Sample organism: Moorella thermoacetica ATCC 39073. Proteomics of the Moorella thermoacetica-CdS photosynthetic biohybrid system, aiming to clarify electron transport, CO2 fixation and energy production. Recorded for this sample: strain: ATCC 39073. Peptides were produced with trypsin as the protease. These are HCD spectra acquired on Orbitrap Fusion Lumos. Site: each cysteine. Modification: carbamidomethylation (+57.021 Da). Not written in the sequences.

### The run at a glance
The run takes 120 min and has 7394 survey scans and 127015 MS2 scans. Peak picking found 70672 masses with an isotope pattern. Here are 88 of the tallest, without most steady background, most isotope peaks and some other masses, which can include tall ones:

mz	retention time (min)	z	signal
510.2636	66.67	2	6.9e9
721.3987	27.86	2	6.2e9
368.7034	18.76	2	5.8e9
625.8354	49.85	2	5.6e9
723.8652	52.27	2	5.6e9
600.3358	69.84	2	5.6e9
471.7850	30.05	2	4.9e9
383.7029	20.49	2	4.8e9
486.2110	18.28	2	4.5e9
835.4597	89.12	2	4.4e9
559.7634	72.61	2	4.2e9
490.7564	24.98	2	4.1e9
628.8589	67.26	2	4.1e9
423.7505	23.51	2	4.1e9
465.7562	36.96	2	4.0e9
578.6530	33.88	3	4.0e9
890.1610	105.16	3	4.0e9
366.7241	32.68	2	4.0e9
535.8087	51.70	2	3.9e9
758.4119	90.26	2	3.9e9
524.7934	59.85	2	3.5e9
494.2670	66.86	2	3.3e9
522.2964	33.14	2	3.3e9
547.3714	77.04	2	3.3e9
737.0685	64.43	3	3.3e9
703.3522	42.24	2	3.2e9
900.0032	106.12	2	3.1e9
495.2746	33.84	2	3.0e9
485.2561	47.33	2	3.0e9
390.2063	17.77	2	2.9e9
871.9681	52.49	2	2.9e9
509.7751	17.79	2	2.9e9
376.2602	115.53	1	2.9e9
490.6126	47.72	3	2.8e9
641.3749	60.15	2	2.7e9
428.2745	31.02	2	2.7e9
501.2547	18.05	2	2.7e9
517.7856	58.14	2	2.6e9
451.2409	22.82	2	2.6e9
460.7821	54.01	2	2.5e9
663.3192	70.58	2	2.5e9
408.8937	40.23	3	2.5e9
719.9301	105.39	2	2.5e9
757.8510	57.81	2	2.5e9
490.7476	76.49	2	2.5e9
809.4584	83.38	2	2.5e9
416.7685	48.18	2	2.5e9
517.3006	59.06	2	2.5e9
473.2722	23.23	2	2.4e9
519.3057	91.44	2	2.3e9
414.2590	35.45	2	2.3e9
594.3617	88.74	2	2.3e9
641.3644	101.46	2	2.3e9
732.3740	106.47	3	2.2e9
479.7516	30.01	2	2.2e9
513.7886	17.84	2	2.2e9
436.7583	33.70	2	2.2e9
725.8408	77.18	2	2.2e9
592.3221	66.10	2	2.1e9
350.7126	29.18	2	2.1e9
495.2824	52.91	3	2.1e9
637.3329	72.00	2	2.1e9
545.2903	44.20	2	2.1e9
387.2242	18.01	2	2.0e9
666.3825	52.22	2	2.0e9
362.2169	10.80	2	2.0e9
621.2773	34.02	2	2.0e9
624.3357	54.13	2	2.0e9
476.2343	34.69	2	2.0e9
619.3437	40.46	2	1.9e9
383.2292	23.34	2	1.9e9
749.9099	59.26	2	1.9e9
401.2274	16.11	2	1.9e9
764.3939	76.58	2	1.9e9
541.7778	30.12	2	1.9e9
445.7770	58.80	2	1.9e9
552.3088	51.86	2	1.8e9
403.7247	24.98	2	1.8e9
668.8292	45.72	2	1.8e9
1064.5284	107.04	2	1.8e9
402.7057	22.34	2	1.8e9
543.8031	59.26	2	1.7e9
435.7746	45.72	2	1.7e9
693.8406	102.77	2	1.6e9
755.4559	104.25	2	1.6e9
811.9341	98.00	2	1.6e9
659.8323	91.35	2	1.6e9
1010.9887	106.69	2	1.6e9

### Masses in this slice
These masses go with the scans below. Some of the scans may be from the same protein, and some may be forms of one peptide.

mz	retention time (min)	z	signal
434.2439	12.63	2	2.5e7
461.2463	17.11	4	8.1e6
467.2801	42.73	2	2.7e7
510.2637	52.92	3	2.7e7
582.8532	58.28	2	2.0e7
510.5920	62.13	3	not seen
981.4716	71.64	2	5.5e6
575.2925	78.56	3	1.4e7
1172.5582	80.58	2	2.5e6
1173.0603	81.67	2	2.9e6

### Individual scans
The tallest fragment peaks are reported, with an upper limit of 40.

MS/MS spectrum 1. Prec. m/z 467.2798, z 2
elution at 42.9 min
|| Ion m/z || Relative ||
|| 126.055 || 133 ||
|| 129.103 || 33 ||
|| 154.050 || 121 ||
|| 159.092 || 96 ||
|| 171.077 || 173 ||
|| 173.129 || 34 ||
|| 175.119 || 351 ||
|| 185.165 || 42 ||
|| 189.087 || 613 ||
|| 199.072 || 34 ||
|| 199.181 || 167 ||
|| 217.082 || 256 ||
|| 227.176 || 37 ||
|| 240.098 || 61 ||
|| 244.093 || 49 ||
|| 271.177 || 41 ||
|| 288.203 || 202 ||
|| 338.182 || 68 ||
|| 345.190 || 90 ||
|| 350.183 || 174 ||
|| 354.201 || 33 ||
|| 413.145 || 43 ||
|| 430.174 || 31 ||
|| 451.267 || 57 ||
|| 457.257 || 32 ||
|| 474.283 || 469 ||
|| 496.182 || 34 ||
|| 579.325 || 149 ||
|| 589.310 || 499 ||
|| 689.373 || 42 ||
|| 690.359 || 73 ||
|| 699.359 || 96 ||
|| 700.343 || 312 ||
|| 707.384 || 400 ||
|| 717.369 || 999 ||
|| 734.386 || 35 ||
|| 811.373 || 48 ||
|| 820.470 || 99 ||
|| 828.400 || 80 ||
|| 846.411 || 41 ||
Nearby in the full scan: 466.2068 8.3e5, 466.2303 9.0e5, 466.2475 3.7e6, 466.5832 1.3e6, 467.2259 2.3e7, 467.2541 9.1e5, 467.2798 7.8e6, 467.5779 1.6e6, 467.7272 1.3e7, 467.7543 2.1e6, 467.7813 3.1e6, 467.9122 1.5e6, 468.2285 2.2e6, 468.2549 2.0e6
Call: LLQQLYR, 99%
From: Deoxyguanosinetriphosphate triphosphohydrolase-like protein (Moth_0622, Q2RKT7)
Matched peaks: y1+ 175.12, y2+ 338.18, y3+ 451.27, y4+ 579.33, y5+ 707.38, y6+ 820.47, b2+ 227.18, y5-NH3+ 690.36, a2+ 199.18
Probably mixed in: SEQDWLR [z=2] - b2+ 217.08, y2+ 288.20, y3+ 474.28, y4+ 589.31, y5+ 717.37, y6+ 846.41

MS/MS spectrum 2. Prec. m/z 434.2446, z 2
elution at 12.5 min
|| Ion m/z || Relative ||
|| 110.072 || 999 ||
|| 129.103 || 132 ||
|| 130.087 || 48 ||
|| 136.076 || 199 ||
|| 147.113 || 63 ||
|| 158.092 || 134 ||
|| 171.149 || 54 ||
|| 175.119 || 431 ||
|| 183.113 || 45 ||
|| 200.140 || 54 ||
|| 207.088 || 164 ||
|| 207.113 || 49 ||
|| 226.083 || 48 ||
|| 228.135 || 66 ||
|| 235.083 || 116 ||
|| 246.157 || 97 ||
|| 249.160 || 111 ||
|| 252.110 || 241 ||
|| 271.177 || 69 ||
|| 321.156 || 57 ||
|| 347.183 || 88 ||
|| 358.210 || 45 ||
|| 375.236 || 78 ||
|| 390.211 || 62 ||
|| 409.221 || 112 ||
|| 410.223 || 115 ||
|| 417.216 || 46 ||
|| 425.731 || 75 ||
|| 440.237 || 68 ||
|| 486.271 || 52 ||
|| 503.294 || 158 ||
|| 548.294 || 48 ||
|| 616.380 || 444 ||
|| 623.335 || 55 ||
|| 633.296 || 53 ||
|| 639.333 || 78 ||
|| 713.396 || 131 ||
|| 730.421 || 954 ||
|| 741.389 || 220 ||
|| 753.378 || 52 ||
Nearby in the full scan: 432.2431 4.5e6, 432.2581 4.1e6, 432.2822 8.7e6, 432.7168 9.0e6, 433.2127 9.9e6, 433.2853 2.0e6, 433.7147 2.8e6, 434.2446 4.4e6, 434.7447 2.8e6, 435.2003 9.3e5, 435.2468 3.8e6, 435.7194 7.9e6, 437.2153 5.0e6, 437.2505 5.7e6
Call: HNLQSLR, 99%
From: Deoxyguanosinetriphosphate triphosphohydrolase-like protein (Moth_0622, Q2RKT7)
Matched peaks: y1+ 175.12, y3+ 375.24, y4+ 503.29, y5+ 616.38, y6+ 730.42, b2+ 252.11, y1-NH3+ 158.09, y2-NH3+ 271.18, y3-NH3+ 358.21, y4-NH3+ 486.27, y6-NH3+ 713.40, b2-NH3+ 235.08, parent-NH3++ 425.73, NL-CO internal 200.14, NL internal 228.14, imm(H) 110.07

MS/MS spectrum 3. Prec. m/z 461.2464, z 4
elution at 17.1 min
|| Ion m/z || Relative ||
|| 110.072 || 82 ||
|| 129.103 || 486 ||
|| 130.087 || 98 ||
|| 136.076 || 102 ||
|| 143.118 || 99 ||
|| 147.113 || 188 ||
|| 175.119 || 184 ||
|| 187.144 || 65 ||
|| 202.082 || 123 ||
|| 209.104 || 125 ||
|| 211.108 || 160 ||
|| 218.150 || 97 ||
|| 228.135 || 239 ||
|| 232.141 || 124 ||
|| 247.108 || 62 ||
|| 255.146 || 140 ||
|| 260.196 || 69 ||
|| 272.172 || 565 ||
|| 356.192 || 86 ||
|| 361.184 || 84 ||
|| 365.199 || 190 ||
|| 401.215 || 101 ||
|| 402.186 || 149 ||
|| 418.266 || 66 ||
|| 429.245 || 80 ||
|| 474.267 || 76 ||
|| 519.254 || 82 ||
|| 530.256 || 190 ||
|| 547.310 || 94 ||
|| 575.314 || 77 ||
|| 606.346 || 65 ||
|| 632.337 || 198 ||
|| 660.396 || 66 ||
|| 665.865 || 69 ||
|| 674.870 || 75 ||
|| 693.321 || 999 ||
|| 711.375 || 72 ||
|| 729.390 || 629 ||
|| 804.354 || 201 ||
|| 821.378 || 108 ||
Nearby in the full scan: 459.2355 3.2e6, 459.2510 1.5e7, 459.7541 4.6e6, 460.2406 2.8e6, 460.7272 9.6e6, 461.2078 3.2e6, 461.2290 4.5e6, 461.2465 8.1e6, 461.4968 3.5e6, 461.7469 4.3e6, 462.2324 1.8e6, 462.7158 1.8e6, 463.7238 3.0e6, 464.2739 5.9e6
Call: DGIAHHTGPVKPGTLEGR, 99%
From: Deoxyguanosinetriphosphate triphosphohydrolase-like protein (Moth_0622, Q2RKT7)
Matched peaks: y1+ 175.12, y2+ 232.14, y3+ 361.18, y4+ 474.27, y5+ 575.31, y6+ 632.34, y7+ 729.39, y7++ 365.20, y8++ 429.25, y12++ 606.35, y13++ 674.87, y7-H2O+ 711.38, y7-H2O++ 356.19, y11-NH3++ 547.31, y13-H2O++ 665.87, imm(H) 110.07
Probably mixed in: VQYEEPR [z=2] - b2+ 228.14, y2+ 272.17, y3+ 401.22, y4+ 530.26, y5+ 693.32, y6+ 821.38

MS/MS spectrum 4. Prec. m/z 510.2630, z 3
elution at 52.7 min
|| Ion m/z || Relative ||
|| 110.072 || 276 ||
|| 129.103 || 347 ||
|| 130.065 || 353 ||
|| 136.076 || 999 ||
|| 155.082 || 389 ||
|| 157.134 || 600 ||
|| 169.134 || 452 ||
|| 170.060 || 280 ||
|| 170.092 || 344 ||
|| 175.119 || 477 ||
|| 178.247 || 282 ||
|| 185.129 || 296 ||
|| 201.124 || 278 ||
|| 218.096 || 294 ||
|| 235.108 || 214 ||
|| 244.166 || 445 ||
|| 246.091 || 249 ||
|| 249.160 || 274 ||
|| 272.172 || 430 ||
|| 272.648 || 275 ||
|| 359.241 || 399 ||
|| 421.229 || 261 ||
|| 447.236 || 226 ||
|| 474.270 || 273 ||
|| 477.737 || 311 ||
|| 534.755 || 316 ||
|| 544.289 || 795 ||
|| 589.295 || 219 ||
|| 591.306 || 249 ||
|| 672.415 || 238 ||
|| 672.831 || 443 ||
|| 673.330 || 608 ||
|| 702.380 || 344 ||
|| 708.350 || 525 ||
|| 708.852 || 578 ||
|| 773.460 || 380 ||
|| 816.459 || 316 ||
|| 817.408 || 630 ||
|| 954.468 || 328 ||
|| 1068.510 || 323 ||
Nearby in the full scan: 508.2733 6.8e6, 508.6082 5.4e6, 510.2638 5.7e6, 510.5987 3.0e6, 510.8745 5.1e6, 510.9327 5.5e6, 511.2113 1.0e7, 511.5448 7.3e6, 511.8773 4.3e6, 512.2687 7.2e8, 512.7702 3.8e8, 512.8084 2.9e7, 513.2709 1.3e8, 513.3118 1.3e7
Call: IAYINHDIDDAIR, 99%
From: Deoxyguanosinetriphosphate triphosphohydrolase-like protein (Moth_0622, Q2RKT7)
Matched peaks: y1+ 175.12, y3+ 359.24, y4+ 474.27, y5+ 589.30, y6+ 702.38, y7+ 817.41, y8+ 954.47, y8++ 477.74, y9+ 1068.51, y9++ 534.76, y10++ 591.31, y11++ 672.83, y12++ 708.35, b2+ 185.13, a2+ 157.13, AY internal 235.11, imm(H) 110.07, imm(Y) 136.08, y11++ iso1 673.33, y12++ iso1 708.85

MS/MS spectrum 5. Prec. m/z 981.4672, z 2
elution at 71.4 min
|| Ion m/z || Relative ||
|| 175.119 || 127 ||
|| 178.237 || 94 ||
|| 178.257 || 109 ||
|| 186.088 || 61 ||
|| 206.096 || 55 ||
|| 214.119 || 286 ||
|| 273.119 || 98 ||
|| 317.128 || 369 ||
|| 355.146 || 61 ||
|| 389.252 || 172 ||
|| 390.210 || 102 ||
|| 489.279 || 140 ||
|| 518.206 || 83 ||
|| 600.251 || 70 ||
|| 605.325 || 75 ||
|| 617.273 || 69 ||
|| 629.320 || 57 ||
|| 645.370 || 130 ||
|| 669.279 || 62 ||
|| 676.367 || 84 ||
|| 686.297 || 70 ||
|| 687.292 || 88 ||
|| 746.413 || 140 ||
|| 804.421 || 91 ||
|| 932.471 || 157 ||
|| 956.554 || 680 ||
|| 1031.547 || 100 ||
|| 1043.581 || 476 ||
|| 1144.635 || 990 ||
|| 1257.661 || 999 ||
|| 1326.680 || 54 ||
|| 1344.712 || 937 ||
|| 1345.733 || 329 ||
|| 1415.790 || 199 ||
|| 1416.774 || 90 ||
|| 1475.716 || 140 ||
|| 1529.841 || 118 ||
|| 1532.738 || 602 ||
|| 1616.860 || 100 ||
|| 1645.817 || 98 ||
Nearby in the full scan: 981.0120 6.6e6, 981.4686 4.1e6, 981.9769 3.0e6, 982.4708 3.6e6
Call: MGQIGMSPEVQQATDTLR, 90%
From: Deoxyguanosinetriphosphate triphosphohydrolase-like protein (Moth_0622, Q2RKT7)
Matched peaks: y1+ 175.12, y3+ 389.25, y5+ 605.33, y6+ 676.37, y7+ 804.42, y8+ 932.47, y9+ 1031.55, y11+ 1257.66, y11++ 629.32, y13+ 1475.72, y14+ 1532.74, y15+ 1645.82, b3+ 317.13, y12-H2O+ 1326.68, b7-H2O+ 687.29
Probably mixed in: VNMSNASITSPITGVVTNR [z=2] - b2+ 214.12, y3+ 390.21, y4+ 489.28, b6+ 617.27, y6+ 645.37, y7+ 746.41, y9+ 956.55, y10+ 1043.58, y11+ 1144.64, y14+ 1415.79, y16+ 1616.86

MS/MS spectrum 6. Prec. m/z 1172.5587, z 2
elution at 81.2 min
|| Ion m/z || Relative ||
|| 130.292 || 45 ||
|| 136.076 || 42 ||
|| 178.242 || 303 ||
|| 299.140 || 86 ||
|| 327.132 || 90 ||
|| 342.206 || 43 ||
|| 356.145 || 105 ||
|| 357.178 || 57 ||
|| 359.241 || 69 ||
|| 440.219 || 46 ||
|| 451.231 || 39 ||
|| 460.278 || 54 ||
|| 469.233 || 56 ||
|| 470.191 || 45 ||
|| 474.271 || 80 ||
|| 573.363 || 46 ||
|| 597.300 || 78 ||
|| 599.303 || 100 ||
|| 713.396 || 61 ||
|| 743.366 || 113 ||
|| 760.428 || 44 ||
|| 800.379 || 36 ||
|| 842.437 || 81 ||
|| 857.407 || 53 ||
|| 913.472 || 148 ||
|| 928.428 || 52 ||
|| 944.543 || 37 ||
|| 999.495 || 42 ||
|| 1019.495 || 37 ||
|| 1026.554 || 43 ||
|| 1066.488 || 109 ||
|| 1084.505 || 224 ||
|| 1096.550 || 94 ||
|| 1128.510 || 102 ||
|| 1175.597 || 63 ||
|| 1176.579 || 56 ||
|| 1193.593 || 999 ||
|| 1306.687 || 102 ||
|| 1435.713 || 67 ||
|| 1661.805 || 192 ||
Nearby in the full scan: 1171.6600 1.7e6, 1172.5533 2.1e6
Call: YYLENPEELPPAANPGDDLAR, 99%
From: Deoxyguanosinetriphosphate triphosphohydrolase-like protein (Moth_0622, Q2RKT7)
Matched peaks: y3+ 359.24, y4+ 474.27, y7+ 743.37, y8+ 857.41, y10+ 999.50, y11+ 1096.55, y12+ 1193.59, y12++ 597.30, y13+ 1306.69, y14+ 1435.71, y16+ 1661.81, b2+ 327.13, b3+ 440.22, y12-H2O+ 1175.60, y12-NH3+ 1176.58, a2+ 299.14, PEE internal 356.15, LEN internal 357.18, PPAAN internal 451.23, PEEL internal 469.23, ENPE internal 470.19, imm(Y) 136.08

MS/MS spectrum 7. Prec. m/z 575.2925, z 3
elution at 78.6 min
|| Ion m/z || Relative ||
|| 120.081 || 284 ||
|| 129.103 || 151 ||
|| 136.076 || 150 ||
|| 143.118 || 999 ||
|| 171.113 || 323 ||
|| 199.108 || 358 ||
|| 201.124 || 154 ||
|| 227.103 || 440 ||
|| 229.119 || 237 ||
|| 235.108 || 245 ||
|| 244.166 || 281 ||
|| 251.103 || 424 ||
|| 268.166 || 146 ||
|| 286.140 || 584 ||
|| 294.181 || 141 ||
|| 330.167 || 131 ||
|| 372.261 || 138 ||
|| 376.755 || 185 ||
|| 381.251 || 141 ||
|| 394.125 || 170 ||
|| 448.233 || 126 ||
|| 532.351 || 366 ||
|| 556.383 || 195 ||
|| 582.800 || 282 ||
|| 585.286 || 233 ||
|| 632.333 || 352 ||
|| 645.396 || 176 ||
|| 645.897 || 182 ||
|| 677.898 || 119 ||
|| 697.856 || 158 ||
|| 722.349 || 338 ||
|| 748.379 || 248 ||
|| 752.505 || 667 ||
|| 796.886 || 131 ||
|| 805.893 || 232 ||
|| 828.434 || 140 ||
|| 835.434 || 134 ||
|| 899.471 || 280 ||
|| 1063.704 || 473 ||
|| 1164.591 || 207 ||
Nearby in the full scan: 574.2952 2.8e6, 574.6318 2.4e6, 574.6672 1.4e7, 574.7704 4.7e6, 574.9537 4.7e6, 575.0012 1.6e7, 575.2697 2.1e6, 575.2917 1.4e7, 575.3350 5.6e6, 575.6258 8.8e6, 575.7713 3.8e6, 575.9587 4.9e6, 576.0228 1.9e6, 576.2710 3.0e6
Call: IDTMVTDLIHHSWR, 99%
From: Deoxyguanosinetriphosphate triphosphohydrolase-like protein (Moth_0622, Q2RKT7)
Matched peaks: y3+ 448.23, y4+ 585.29, y5+ 722.35, y6+ 835.43, y9+ 1164.59, y9++ 582.80, y10++ 632.33, y11++ 697.86, y12++ 748.38, y13++ 805.89, b2+ 229.12, b3+ 330.17, y13-H2O++ 796.89, a2+ 201.12
Probably mixed in: GIDFPEPTLPVAIKPK [z=3] - b2+ 171.11, y2+ 244.17, b3+ 286.14, y3+ 372.26, y5+ 556.38, y7+ 752.51

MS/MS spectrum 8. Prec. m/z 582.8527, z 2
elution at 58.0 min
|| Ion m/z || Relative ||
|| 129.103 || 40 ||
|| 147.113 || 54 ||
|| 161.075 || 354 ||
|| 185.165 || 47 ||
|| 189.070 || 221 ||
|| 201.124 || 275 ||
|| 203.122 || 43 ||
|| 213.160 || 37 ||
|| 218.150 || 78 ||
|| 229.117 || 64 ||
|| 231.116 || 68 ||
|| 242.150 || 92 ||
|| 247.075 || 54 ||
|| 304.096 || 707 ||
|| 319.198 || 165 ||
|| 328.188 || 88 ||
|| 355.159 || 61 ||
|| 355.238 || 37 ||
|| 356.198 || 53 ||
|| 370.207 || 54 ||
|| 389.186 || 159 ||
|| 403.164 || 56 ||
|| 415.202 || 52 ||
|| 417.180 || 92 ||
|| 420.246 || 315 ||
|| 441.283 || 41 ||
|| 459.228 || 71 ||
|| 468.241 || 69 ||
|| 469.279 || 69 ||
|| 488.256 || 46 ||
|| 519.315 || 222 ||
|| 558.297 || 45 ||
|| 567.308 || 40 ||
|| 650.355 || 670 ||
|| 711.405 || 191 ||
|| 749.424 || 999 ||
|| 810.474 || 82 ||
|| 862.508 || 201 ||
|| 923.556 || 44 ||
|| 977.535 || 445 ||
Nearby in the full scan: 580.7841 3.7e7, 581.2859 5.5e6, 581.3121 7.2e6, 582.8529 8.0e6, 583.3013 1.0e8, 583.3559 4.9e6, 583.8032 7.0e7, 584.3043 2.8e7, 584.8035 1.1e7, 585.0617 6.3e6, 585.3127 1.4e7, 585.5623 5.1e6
Call: AGIIVPEQLPK, 90%
From: Deoxyguanosinetriphosphate triphosphohydrolase-like protein (Moth_0622, Q2RKT7)
Matched peaks: y1+ 147.11, y6+ 711.41, y7+ 810.47, y8+ 923.56, b3+ 242.15, b4+ 355.24, y1-H2O+ 129.10
Probably mixed in: GMDIVMVTTAK [z=2] - b2+ 189.07, y2+ 218.15, b3+ 304.10, y3+ 319.20, b4+ 417.18, y4+ 420.25, y5+ 519.32, y6+ 650.36, y7+ 749.42, y8+ 862.51, y9+ 977.54

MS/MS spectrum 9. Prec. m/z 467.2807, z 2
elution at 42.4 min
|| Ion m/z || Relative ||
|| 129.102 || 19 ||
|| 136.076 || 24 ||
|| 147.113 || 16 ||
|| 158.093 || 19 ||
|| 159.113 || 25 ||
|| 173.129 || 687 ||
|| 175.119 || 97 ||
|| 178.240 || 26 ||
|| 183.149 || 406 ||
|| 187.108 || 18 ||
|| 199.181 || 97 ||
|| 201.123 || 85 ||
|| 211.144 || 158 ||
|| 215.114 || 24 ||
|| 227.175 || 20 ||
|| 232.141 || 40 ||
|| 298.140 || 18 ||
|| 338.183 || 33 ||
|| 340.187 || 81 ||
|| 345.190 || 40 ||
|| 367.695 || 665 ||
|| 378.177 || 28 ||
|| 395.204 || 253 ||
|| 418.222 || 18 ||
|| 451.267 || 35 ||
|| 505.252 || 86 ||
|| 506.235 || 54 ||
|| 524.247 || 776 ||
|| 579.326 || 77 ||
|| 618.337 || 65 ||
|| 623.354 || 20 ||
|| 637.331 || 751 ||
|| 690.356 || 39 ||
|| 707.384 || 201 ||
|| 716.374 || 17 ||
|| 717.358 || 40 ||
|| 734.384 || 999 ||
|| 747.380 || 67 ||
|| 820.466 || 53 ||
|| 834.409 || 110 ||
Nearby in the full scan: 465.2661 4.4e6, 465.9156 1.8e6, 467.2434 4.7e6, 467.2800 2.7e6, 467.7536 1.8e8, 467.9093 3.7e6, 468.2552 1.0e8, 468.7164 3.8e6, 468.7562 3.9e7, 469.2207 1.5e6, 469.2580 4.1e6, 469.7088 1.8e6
Call: ILLAQGYR, 90%
Matched peaks: y1+ 175.12, y2+ 338.18, y3+ 395.20, y6+ 707.38, y7+ 820.47, b2+ 227.18, y1-NH3+ 158.09, y3-NH3+ 378.18, y4-H2O+ 505.25, y4-NH3+ 506.24, y6-NH3+ 690.36, a2+ 199.18, imm(Y) 136.08

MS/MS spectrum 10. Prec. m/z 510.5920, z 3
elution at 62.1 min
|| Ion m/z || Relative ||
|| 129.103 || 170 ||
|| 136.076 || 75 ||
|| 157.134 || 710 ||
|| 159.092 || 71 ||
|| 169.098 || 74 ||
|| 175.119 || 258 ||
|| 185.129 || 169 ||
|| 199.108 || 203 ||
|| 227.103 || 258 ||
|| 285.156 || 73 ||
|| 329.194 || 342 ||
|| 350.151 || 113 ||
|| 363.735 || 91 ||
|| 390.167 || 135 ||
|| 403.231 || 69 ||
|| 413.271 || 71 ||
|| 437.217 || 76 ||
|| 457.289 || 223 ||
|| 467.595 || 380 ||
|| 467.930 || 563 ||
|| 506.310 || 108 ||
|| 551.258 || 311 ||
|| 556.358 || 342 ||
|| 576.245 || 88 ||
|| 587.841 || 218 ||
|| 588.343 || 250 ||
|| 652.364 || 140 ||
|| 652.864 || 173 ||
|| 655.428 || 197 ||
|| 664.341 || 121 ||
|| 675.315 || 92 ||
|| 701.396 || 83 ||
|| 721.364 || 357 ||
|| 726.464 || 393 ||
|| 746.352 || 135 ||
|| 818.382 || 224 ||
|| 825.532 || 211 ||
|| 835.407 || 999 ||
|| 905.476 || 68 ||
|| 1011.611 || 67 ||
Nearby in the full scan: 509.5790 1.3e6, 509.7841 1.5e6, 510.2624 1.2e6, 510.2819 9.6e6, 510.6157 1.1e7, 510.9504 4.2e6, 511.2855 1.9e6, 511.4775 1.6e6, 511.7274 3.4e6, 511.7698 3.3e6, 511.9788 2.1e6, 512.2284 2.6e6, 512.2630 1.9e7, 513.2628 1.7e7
Call: no peptide assigned

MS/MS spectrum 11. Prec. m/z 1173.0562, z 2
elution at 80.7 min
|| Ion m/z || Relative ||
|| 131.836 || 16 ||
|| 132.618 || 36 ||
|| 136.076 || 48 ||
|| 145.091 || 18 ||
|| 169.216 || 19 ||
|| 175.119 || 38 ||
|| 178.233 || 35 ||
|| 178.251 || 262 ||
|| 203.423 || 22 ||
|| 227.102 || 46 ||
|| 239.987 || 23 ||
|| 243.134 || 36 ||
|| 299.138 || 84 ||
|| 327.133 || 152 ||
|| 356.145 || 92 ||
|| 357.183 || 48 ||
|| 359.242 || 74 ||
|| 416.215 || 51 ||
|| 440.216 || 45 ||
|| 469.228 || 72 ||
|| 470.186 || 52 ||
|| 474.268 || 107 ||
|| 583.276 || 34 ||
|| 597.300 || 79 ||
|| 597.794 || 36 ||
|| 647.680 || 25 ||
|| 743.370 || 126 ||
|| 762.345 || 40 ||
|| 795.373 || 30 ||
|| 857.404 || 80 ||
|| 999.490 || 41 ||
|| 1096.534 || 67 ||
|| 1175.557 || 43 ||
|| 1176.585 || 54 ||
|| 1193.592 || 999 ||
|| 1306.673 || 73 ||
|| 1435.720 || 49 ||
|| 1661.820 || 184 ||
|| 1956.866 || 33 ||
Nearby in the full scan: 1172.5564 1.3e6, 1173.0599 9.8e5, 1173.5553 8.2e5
Call: YYLENPEELPPAANPGDDLAR via the M+1 peak, 75%; or YYLEN[Deamidated]PEELPPAANPGDDLAR, 25%
Deamidation and a 13C precursor both add about 1 Da.
From: Deoxyguanosinetriphosphate triphosphohydrolase-like protein (Moth_0622, Q2RKT7)
Matched peaks (first sequence): y1+ 175.12, y3+ 359.24, y4+ 474.27, y7+ 743.37, y8+ 857.40, y10+ 999.49, y11+ 1096.53, y12+ 1193.59, y12++ 597.30, y13+ 1306.67, y14+ 1435.72, y16+ 1661.82, b2+ 327.13, b3+ 440.22, y12-NH3+ 1176.59, b6-H2O+ 762.35, a2+ 299.14, PE internal 227.10, LE internal 243.13, PEE internal 356.15, PEEL internal 469.23, ENPE internal 470.19, imm(Y) 136.08

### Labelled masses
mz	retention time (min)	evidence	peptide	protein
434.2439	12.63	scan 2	HNLQSLR	Deoxyguanosinetriphosphate triphosphohydrolase-like protein (Q2RKT7)
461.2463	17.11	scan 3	DGIAHHTGPVKPGTLEGR	Deoxyguanosinetriphosphate triphosphohydrolase-like protein (Q2RKT7)
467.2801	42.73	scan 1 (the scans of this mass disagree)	LLQQLYR	Deoxyguanosinetriphosphate triphosphohydrolase-like protein (Q2RKT7)
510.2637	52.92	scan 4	IAYINHDIDDAIR	Deoxyguanosinetriphosphate triphosphohydrolase-like protein (Q2RKT7)
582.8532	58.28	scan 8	AGIIVPEQLPK	Deoxyguanosinetriphosphate triphosphohydrolase-like protein (Q2RKT7)
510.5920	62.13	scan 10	unlabelled	-
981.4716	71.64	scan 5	MGQIGMSPEVQQATDTLR	Deoxyguanosinetriphosphate triphosphohydrolase-like protein (Q2RKT7)
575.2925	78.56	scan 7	IDTMVTDLIHHSWR	Deoxyguanosinetriphosphate triphosphohydrolase-like protein (Q2RKT7)
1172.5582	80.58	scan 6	YYLENPEELPPAANPGDDLAR	Deoxyguanosinetriphosphate triphosphohydrolase-like protein (Q2RKT7)
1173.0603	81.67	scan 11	YYLENPEELPPAANPGDDLAR via the M+1 peak (uncertain)	Deoxyguanosinetriphosphate triphosphohydrolase-like protein (Q2RKT7)

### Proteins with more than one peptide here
- Scans 1, 2, 3, 4, 5, 6, 7, 8 and 11: 8 peptides of Deoxyguanosinetriphosphate triphosphohydrolase-like protein (Moth_0622, Q2RKT7). These scans cover residues 132-138, 157-174, 182-205, 219-250 and 273-300 of its 329 residues.